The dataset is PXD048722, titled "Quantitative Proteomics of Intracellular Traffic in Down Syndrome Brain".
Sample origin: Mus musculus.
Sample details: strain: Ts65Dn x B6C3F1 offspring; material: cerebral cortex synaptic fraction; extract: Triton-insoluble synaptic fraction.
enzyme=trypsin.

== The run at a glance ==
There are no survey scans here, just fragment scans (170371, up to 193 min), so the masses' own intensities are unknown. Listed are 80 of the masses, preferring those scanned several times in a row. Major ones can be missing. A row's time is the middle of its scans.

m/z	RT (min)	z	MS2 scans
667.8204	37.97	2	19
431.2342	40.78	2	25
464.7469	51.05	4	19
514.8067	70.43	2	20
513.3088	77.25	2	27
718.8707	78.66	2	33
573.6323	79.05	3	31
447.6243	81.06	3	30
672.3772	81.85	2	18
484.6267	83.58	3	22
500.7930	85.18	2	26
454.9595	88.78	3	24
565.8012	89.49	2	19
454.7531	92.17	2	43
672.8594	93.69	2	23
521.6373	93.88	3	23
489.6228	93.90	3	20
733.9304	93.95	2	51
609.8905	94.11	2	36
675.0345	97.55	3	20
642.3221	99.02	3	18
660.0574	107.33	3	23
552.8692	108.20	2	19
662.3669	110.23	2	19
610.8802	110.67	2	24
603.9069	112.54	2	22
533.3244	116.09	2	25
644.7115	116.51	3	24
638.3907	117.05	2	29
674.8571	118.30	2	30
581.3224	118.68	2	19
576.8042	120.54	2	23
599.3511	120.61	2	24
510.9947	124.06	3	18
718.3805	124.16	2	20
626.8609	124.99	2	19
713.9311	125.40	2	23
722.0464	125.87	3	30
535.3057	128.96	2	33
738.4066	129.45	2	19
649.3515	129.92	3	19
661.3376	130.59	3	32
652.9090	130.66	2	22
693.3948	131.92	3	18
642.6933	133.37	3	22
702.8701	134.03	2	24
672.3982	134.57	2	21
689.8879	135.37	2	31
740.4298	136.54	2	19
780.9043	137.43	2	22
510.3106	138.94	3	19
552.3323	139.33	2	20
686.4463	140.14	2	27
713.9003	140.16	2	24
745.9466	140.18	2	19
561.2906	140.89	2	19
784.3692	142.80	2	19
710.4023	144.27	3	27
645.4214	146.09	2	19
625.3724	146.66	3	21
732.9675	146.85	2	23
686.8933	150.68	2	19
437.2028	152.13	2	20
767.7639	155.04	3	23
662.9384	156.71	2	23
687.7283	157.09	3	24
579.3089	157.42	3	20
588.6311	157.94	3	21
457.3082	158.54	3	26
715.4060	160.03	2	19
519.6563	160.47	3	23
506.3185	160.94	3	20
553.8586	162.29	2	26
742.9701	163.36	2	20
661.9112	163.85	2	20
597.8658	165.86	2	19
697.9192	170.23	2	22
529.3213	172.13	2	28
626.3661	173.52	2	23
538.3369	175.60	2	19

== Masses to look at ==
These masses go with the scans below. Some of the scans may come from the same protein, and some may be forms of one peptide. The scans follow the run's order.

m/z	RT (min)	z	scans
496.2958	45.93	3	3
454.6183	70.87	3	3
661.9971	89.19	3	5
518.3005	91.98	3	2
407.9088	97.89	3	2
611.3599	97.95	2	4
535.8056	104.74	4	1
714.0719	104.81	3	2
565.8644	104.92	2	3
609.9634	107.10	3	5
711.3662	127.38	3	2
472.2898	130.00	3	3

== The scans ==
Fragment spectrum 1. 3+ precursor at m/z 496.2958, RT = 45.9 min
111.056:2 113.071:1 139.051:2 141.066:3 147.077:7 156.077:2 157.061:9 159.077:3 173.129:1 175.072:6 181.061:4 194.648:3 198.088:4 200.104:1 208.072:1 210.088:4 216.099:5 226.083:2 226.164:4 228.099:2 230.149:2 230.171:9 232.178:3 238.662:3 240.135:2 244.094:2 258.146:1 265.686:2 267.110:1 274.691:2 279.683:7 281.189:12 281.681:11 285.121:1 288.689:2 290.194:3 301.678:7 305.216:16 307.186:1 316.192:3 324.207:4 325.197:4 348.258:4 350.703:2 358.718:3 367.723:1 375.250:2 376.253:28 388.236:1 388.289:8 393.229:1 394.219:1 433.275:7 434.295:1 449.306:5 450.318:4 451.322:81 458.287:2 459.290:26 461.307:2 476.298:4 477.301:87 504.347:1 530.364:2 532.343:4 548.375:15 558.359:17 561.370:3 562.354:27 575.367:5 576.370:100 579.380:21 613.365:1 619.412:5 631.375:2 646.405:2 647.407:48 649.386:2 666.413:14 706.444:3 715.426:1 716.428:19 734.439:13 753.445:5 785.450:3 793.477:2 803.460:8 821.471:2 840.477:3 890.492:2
Assigned peaks:
451.322: y1
226.164: y1++
579.380: y2
290.194: y2++
666.413: y3
753.445: y4
840.477: y5
376.253: b1
477.301: b2
576.370: b3
647.407: b4
734.439: b5
821.471: b6
434.295: y1-NH3
561.370: y2-H2O
562.354: y2-NH3
281.681: y2-NH3++
649.386: y3-NH3
325.197: y3-NH3++
459.290: b2-H2O
558.359: b3-H2O
716.428: b5-H2O
803.460: b6-H2O
890.492: b7-H2O
348.258: a1
449.306: a2
548.375: a3
619.412: a4
706.444: a5
793.477: a6
141.066: internal AS-H2O
147.077: internal SS-CO
157.061: internal SS-H2O
159.077: internal AS
175.072: internal SS
198.088: internal SQ-H2O
216.099: internal SQ
240.135: internal VAS-H2O
258.146: internal VAS
305.216: whole tag
Best candidate: [TMTpro]-ATVASSSQK[TMTpro] [near certain]

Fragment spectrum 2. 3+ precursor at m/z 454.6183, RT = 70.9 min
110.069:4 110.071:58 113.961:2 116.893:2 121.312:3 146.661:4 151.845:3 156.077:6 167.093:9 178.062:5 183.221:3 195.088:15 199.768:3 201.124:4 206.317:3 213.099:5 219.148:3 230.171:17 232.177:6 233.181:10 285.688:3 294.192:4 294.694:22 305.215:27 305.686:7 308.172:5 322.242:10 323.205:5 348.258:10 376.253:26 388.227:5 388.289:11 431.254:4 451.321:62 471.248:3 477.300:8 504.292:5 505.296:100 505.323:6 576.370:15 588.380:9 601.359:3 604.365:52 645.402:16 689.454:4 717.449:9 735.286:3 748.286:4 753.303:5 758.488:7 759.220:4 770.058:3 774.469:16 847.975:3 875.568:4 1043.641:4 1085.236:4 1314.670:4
Assigned peaks:
451.321: y1
588.380: y2
294.694: y2++
645.402: y3
323.205: y3++
758.488: y4
376.253: b1
505.296: b2
604.365: b3
717.449: b4
774.469: b5
348.258: a1
477.300: a2
576.370: a3
689.454: a4
167.093: internal GH-CO
195.088: internal GH
308.172: internal LGH
110.071: H immonium
305.215: whole tag
Best candidate: [TMTpro]-AEVLGHK[TMTpro] [near certain]

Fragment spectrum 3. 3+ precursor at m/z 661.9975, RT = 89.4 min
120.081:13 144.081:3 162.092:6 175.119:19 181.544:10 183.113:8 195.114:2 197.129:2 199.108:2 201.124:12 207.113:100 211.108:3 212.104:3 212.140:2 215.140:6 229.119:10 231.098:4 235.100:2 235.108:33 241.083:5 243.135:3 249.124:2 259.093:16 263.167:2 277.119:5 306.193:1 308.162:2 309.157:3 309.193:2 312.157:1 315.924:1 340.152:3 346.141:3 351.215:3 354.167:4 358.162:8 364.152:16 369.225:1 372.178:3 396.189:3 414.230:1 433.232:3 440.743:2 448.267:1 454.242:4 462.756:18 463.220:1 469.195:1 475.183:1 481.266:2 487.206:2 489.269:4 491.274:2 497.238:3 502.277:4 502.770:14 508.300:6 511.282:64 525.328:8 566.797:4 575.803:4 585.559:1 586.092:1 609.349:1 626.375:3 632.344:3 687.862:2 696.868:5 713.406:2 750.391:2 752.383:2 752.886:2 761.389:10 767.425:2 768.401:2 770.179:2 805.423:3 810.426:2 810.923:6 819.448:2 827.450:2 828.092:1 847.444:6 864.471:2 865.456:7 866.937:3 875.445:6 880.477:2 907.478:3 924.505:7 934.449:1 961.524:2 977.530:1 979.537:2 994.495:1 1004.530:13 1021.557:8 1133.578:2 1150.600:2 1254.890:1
Assigned peaks:
175.119: y1
525.328: y4
263.167: y4++
626.375: y5
713.406: y6
827.450: y7
414.230: y7++
924.505: y8
462.756: y8++
1021.557: y9
511.282: y9++
1150.600: y10
575.803: y10++
632.344: y11++
696.868: y12++
761.389: y13++
810.923: y14++
875.445: y15++
235.108: b2
364.152: b3
463.220: b4
508.300: y4-NH3
609.349: y5-NH3
810.426: y7-NH3
907.478: y8-NH3
454.242: y8-NH3++
1004.530: y9-NH3
502.277: y9-H2O++
502.770: y9-NH3++
1133.578: y10-NH3
566.797: y10-H2O++
687.862: y12-H2O++
752.383: y13-H2O++
866.937: y15-NH3++
346.141: b3-H2O
207.113: a2
195.114: internal PP
199.108: internal TP
201.124: internal EV-CO
211.108: internal EV-H2O
212.104: internal PN
215.140: internal EI-CO
229.119: internal EV
231.098: internal EE-CO
241.083: internal EE-H2O
243.135: internal EI
249.124: internal FE-CO
259.093: internal EE
277.119: internal FE
309.157: internal PPN
340.152: internal EVE-H2O
351.215: internal PPR
354.167: internal EEI-H2O
358.162: internal EVE
372.178: internal EEI
396.189: internal PPNS
487.206: internal EVEE
497.238: internal PPNST
120.081: F immonium
752.886: y13-H2O++ iso1
Best candidate: SFEVEEIEPPNSTPPRR [near certain]

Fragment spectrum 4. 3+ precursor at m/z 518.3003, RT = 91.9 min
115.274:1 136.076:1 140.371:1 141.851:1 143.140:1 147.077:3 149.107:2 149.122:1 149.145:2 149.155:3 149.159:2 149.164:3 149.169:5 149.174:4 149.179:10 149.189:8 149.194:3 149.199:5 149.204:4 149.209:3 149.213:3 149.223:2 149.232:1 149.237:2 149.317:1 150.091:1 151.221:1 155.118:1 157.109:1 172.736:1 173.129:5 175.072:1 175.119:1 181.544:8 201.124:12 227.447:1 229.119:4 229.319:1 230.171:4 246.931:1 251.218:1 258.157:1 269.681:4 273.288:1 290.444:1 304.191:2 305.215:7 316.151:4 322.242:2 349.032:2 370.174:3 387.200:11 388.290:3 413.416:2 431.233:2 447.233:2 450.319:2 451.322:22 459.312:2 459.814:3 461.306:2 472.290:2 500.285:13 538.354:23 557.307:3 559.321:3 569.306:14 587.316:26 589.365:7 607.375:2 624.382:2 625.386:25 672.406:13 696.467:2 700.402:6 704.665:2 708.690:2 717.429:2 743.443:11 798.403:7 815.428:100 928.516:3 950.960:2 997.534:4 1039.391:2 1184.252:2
Assigned peaks:
451.322: y1
538.354: y2
269.681: y2++
625.386: y3
258.157: b2
387.200: b3
500.285: b4
587.316: b5
700.402: b6
815.428: b7
928.516: b8
607.375: y3-H2O
304.191: y3-H2O++
370.174: b3-NH3
569.306: b5-H2O
798.403: b7-NH3
997.534: b9-H2O
472.290: a4
559.321: a5
672.406: a6
147.077: internal SS-CO
173.129: internal IS-CO
175.072: internal SS
201.124: internal IS
229.119: internal ID
316.151: internal SID
305.215: whole tag
Best candidate: RTEISIDISSK[TMTpro] [near certain]

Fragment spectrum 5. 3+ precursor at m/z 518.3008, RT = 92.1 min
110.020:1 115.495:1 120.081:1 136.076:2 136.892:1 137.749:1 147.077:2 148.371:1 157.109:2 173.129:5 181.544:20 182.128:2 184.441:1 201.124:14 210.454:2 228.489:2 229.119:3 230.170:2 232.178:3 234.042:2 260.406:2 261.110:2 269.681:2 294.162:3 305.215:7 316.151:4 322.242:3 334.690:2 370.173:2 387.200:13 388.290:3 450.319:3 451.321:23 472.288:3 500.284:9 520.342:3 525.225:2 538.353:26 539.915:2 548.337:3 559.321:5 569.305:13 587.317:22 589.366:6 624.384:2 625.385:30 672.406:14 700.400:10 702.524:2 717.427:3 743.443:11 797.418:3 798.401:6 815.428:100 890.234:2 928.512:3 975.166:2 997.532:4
Same precursor as scan 4 and at about the same time. The peaks in common include scan 4's b5, b6, b7, b8, y1, y2, y2++ and y3.
Assigned peaks:
451.321: y1
538.353: y2
269.681: y2++
625.385: y3
387.200: b3
500.284: b4
587.317: b5
294.162: b5++
700.400: b6
815.428: b7
928.512: b8
520.342: y2-H2O
370.173: b3-NH3
569.305: b5-H2O
797.418: b7-H2O
798.401: b7-NH3
997.532: b9-H2O
472.288: a4
559.321: a5
672.406: a6
173.129: internal IS-CO
201.124: internal IS
229.119: internal ID
316.151: internal SID
305.215: whole tag
Best candidate: RTEISIDISSK[TMTpro] [near certain]

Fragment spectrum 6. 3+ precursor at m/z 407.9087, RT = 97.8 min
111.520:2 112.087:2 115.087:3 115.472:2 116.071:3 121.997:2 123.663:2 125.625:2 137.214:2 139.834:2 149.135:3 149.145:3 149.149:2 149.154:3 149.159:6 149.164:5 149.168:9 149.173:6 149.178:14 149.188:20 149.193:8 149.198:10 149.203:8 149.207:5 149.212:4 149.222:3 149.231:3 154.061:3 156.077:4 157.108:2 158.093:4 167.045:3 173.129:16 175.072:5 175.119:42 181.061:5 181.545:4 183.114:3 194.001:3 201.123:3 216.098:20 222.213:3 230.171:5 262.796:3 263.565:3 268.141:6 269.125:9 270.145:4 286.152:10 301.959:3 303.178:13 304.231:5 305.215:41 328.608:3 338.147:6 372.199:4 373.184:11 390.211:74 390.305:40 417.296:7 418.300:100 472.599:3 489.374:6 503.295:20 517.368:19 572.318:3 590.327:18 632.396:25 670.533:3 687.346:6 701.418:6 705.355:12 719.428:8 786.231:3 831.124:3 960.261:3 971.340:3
Assigned peaks:
175.119: y1
303.178: y2
390.211: y3
503.295: y4
590.327: y5
705.355: y6
418.300: b1
517.368: b2
632.396: b3
719.428: b4
157.108: y1-H2O
158.093: y1-NH3
286.152: y2-NH3
372.199: y3-H2O
373.184: y3-NH3
572.318: y5-H2O
687.346: y6-H2O
701.418: b4-H2O
390.305: a1
489.374: a2
173.129: internal SL-CO
183.114: internal SL-H2O
201.123: internal SL
216.098: internal SQ
112.087: R-NH3 immonium
305.215: whole tag
Best candidate: [TMTpro]-LVDSLSQR [near certain]

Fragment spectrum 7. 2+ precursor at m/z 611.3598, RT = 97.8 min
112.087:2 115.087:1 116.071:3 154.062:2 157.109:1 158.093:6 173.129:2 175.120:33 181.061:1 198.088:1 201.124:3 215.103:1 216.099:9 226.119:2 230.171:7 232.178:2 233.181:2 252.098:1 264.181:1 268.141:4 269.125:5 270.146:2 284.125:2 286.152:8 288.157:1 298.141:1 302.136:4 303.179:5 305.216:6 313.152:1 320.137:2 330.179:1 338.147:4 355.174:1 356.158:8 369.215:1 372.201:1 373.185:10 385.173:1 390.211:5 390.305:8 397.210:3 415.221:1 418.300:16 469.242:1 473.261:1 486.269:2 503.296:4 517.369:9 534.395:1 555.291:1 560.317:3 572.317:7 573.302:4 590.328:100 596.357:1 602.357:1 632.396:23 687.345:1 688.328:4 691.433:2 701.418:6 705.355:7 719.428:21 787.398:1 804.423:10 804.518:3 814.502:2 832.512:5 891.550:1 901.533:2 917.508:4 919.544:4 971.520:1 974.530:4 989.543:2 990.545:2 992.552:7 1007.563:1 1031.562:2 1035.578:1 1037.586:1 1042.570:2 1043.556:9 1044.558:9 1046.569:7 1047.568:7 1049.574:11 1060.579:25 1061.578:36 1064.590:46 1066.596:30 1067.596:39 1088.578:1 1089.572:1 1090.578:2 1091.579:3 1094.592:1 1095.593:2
The same neutral mass as scan 6, at another charge and at about the same time. Shared peaks include that scan's b3, b4, y1, y2, y3, y4, y5 and y6.
Assigned peaks:
175.120: y1
303.179: y2
390.211: y3
503.296: y4
590.328: y5
705.355: y6
804.423: y7
418.300: b1
517.369: b2
632.396: b3
719.428: b4
832.512: b5
919.544: b6
157.109: y1-H2O
158.093: y1-NH3
286.152: y2-NH3
372.201: y3-H2O
373.185: y3-NH3
486.269: y4-NH3
572.317: y5-H2O
573.302: y5-NH3
687.345: y6-H2O
688.328: y6-NH3
787.398: y7-NH3
701.418: b4-H2O
814.502: b5-H2O
901.533: b6-H2O
390.305: a1
691.433: a4
804.518: a5
891.550: a6
602.357: prec-H2O++
173.129: internal SL-CO
198.088: internal SQ-H2O
201.124: internal SL
215.103: internal VD
216.099: internal SQ
270.146: internal SLS-H2O
284.125: internal VDS-H2O
288.157: internal SLS
302.136: internal VDS
415.221: internal VDSL
112.087: R-NH3 immonium
305.216: whole tag
Best candidate: [TMTpro]-LVDSLSQR [near certain]

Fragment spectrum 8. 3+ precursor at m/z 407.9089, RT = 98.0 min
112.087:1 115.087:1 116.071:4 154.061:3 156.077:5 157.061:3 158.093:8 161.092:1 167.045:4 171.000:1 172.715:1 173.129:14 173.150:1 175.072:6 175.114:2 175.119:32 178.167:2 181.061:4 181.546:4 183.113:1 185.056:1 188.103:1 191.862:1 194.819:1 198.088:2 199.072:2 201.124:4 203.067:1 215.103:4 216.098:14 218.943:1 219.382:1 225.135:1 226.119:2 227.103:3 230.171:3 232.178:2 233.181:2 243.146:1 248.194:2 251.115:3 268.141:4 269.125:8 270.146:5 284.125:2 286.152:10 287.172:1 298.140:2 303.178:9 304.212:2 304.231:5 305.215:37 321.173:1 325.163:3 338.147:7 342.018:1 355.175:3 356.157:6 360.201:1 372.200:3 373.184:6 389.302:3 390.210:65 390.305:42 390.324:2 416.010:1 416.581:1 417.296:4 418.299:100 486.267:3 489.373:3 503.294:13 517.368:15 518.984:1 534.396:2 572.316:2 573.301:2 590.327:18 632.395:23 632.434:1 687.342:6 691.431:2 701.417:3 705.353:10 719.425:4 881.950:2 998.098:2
Same neutral mass as scan 7, at another charge and at about the same time. Shared peaks include that scan's b3, b4, y1, y2, y3, y4, y5 and y6.
Assigned peaks:
175.119: y1
303.178: y2
390.210: y3
503.294: y4
590.327: y5
705.353: y6
418.299: b1
517.368: b2
632.395: b3
719.425: b4
158.093: y1-NH3
286.152: y2-NH3
372.200: y3-H2O
373.184: y3-NH3
486.267: y4-NH3
243.146: y4-H2O++
572.316: y5-H2O
573.301: y5-NH3
687.342: y6-H2O
701.417: b4-H2O
390.305: a1
489.373: a2
691.431: a4
173.129: internal SL-CO
175.072: internal DS-CO
183.113: internal SL-H2O
185.056: internal DS-H2O
188.103: internal SQ-CO
198.088: internal SQ-H2O
201.124: internal SL
203.067: internal DS
215.103: internal VD
216.098: internal SQ
112.087: R-NH3 immonium
305.215: whole tag
Best candidate: [TMTpro]-LVDSLSQR [near certain]

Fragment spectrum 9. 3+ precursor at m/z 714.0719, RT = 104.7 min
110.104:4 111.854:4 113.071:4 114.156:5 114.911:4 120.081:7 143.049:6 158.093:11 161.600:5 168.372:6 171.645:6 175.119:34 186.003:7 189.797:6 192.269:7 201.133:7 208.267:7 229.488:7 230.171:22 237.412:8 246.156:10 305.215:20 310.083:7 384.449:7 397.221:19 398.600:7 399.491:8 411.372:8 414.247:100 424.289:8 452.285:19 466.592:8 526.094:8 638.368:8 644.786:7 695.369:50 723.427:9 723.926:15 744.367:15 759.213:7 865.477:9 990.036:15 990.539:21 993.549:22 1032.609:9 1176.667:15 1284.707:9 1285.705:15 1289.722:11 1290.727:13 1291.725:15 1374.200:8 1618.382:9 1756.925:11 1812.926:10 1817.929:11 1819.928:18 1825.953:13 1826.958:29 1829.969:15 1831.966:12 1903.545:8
Assigned peaks:
175.119: y1
246.156: y2
414.247: y4
744.367: y7
1176.667: y8
638.368: y9++
723.427: y11++
452.285: b1
695.369: b3
865.477: b5
158.093: y1-NH3
397.221: y4-NH3
424.289: a1
120.081: F immonium
305.215: whole tag
723.926: y11++ iso1
Best candidate: [TMTpro]-FQDLGVK[TMTpro]NSEPAAR [near certain]

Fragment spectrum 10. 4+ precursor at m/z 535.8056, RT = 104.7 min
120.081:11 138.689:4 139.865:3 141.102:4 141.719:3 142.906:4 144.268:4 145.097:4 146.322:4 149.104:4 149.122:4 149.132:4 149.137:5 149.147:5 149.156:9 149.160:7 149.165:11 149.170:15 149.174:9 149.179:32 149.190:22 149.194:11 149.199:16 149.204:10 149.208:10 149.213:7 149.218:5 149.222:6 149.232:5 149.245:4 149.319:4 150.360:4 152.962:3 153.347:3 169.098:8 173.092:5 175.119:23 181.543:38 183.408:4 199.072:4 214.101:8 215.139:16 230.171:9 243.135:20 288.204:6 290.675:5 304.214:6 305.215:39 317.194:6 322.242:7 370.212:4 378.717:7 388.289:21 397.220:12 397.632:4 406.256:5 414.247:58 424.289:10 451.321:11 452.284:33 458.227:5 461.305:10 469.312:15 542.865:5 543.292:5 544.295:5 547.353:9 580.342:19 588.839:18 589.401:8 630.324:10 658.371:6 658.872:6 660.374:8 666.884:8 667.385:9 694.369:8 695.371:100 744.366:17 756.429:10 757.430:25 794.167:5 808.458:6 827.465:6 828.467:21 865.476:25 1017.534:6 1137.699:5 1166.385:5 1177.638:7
Same neutral mass as scan 9, in a different charge state and at about the same time. The peaks in common include scan 9's b1, b3, b5, y1, y4 and y7.
Assigned peaks:
175.119: y1
317.194: y3
414.247: y4
543.292: y5
630.324: y6
744.366: y7
588.839: y8++
666.884: y10++
452.284: b1
580.342: b2
695.371: b3
808.458: b4
865.476: b5
397.220: y4-NH3
658.371: y10-NH3++
424.289: a1
589.401: internal GVK[TMTpro]
120.081: F immonium
305.215: whole tag
658.872: y10-NH3++ iso1
667.385: y10++ iso1
Best candidate: [TMTpro]-FQDLGVK[TMTpro]NSEPAAR [near certain]

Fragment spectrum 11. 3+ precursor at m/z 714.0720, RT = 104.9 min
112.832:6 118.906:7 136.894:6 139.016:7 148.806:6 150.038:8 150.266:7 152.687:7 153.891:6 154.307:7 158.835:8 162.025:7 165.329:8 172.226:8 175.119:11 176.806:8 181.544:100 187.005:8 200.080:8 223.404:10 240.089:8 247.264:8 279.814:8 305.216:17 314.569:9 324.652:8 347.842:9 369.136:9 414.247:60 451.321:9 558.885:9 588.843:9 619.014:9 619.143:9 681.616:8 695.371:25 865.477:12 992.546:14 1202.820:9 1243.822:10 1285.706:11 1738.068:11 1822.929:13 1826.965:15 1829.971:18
The same precursor as scan 9 and at about the same time. The peaks in common include scan 9's b3, b5, y1 and y4.
Assigned peaks:
175.119: y1
414.247: y4
588.843: y8++
695.371: b3
865.477: b5
305.216: whole tag
Best candidate: [TMTpro]-FQDLGVK[TMTpro]NSEPAAR [very likely]

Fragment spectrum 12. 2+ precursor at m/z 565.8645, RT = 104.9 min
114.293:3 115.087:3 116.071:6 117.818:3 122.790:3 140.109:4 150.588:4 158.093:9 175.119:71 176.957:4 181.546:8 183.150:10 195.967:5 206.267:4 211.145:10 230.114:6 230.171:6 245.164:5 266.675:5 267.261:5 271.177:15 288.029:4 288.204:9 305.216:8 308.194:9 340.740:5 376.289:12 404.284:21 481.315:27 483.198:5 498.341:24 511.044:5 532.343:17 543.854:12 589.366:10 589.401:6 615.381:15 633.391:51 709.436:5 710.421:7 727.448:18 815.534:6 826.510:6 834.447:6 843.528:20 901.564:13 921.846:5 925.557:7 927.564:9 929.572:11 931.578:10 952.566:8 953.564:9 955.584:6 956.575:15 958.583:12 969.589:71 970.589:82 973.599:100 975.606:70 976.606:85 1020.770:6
Assigned peaks:
175.119: y1
288.204: y2
498.341: y4
727.448: y6
404.284: b1
532.343: b2
633.391: b3
843.528: b5
158.093: y1-NH3
271.177: y2-NH3
481.315: y4-NH3
709.436: y6-H2O
710.421: y6-NH3
615.381: b3-H2O
826.510: b5-NH3
376.289: a1
815.534: a5
305.216: whole tag
Best candidate: [TMTpro]-VQTPLLR [likely]

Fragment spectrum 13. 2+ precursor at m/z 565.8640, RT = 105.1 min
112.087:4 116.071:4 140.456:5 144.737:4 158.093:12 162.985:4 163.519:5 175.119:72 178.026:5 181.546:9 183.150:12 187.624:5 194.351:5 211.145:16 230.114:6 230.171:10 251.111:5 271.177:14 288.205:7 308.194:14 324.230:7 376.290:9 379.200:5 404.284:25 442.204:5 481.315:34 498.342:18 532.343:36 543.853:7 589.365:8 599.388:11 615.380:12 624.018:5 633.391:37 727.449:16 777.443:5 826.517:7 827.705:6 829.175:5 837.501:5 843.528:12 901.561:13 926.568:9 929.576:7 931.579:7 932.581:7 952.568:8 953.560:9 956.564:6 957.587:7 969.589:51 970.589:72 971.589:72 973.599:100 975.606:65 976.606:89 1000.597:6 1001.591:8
Assigned peaks:
175.119: y1
288.205: y2
498.342: y4
599.388: y5
727.449: y6
404.284: b1
532.343: b2
633.391: b3
843.528: b5
158.093: y1-NH3
271.177: y2-NH3
481.315: y4-NH3
615.380: b3-H2O
376.290: a1
324.230: internal PLL
112.087: R-NH3 immonium
Best candidate: [TMTpro]-VQTPLLR [likely]

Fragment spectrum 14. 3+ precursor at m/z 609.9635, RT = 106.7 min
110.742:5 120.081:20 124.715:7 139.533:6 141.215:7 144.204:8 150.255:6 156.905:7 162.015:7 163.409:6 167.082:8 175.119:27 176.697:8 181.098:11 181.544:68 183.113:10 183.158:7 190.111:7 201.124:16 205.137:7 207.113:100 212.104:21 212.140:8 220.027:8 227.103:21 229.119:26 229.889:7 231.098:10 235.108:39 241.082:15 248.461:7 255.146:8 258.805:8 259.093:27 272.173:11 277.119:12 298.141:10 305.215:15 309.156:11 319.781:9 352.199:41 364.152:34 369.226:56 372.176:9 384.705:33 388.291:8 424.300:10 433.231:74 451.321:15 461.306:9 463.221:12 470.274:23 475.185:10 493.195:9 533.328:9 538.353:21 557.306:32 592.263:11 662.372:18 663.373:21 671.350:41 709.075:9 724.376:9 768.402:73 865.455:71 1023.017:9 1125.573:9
Against scan 3, the neutral mass is about 156.10 Da lighter. Shared peaks include that scan's b2, b3, b4 and y1. Shifted by that mass: that scan's y4 to 369.226 (y3 here), y5 to 470.274 (y4 here), y6 to 557.306 (y5 here), y7 to 671.350 (y6 here), y8 to 768.402 (y7 here).
Assigned peaks:
175.119: y1
272.173: y2
369.226: y3
470.274: y4
557.306: y5
671.350: y6
768.402: y7
384.705: y7++
865.455: y8
433.231: y8++
235.108: b2
364.152: b3
463.221: b4
592.263: b5
255.146: y2-NH3
352.199: y3-NH3
207.113: a2
201.124: internal EV-CO
212.104: internal PN
227.103: internal EP
229.119: internal EV
231.098: internal EE-CO
241.082: internal EE-H2O
259.093: internal EE
277.119: internal FE
309.156: internal PPN
372.176: internal EEI
120.081: F immonium
Best candidate: SFEVEEIEPPNSTPPR [near certain]

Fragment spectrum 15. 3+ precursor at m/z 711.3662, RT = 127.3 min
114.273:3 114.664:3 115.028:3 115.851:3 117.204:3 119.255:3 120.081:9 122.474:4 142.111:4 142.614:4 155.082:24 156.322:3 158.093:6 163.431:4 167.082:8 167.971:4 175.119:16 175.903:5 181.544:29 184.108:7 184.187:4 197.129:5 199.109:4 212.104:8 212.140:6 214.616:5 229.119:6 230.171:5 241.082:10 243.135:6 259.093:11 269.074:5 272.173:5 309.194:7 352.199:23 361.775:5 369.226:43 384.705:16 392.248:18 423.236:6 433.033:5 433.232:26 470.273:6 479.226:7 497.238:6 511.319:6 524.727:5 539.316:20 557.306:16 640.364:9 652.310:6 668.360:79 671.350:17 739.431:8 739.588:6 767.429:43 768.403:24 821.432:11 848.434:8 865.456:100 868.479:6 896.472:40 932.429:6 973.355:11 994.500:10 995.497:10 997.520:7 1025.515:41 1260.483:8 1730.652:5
Against scan 14, the neutral mass is about 304.21 Da heavier. The peaks in common include scan 14's y3, y4, y5, y6, y7, y7++, y8 and y8++. Shifted by that mass: scan 14's b2 to 539.316, b3 to 668.360, b4 to 767.429, b5 to 896.472.
Assigned peaks:
175.119: y1
272.173: y2
369.226: y3
470.273: y4
557.306: y5
671.350: y6
768.403: y7
384.705: y7++
865.456: y8
433.232: y8++
994.500: y9
392.248: b1
539.316: b2
668.360: b3
767.429: b4
896.472: b5
1025.515: b6
158.093: y1-NH3
352.199: y3-NH3
848.434: y8-NH3
511.319: a2
640.364: a3
739.431: a4
868.479: a5
997.520: a6
184.108: internal PN-CO
199.109: internal TP
212.104: internal PN
229.119: internal EV
241.082: internal EE-H2O
243.135: internal EI
259.093: internal EE
497.238: internal PPNST
120.081: F immonium
995.497: y9 iso1
Best candidate: [TMTpro]-SFEVEEIEPPNSTPPR [near certain]

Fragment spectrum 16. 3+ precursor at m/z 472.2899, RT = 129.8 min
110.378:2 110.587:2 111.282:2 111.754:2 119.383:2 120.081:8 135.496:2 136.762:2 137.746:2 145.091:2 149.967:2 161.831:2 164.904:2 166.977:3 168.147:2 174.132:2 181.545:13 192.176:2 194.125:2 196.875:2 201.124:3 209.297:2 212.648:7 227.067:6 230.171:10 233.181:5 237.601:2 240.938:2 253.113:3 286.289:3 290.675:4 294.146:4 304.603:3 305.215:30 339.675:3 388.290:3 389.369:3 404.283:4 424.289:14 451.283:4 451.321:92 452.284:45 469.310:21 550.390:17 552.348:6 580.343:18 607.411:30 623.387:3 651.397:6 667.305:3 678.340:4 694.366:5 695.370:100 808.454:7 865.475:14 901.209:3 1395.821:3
Compared with scan 10, this peptide measures about 725.35 Da lighter. Shared peaks include that scan's b1, b2, b3, b4 and b5.
Assigned peaks:
451.321: y1
550.390: y2
607.411: y3
452.284: b1
580.343: b2
695.370: b3
808.454: b4
865.475: b5
678.340: b3-NH3
424.289: a1
552.348: a2
120.081: F immonium
305.215: whole tag
Best candidate: [TMTpro]-FQDLGVK[TMTpro] [near certain]

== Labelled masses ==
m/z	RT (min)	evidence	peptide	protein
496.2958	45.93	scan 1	[TMTpro]-ATVASSSQK[TMTpro]	Septin9
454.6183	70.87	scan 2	[TMTpro]-AEVLGHK[TMTpro]	Septin9
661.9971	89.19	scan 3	SFEVEEIEPPNSTPPRR	Septin9
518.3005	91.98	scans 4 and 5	RTEISIDISSK[TMTpro]	Septin9
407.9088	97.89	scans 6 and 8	[TMTpro]-LVDSLSQR	Septin9
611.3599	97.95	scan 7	[TMTpro]-LVDSLSQR	Septin9
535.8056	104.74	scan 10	[TMTpro]-FQDLGVK[TMTpro]NSEPAAR	Septin9
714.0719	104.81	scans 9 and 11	[TMTpro]-FQDLGVK[TMTpro]NSEPAAR	Septin9
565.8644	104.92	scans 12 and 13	[TMTpro]-VQTPLLR (uncertain)	Septin9, if the peptide is right
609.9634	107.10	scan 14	SFEVEEIEPPNSTPPR	Septin9
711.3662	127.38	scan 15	[TMTpro]-SFEVEEIEPPNSTPPR	Septin9
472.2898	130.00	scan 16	[TMTpro]-FQDLGVK[TMTpro]	Septin9

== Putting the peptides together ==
- Scans 1, 2, 3, 4, 5, 6, 7, 8, 9, 10, 11, 14, 15 and 16: 8 peptides of Septin-9 (Septin9, Q80UG5). These scans cover residues 30-46, 54-84, 107-117 and 136-142 of its 583 residues. Scans 12 and 13 may belong here too.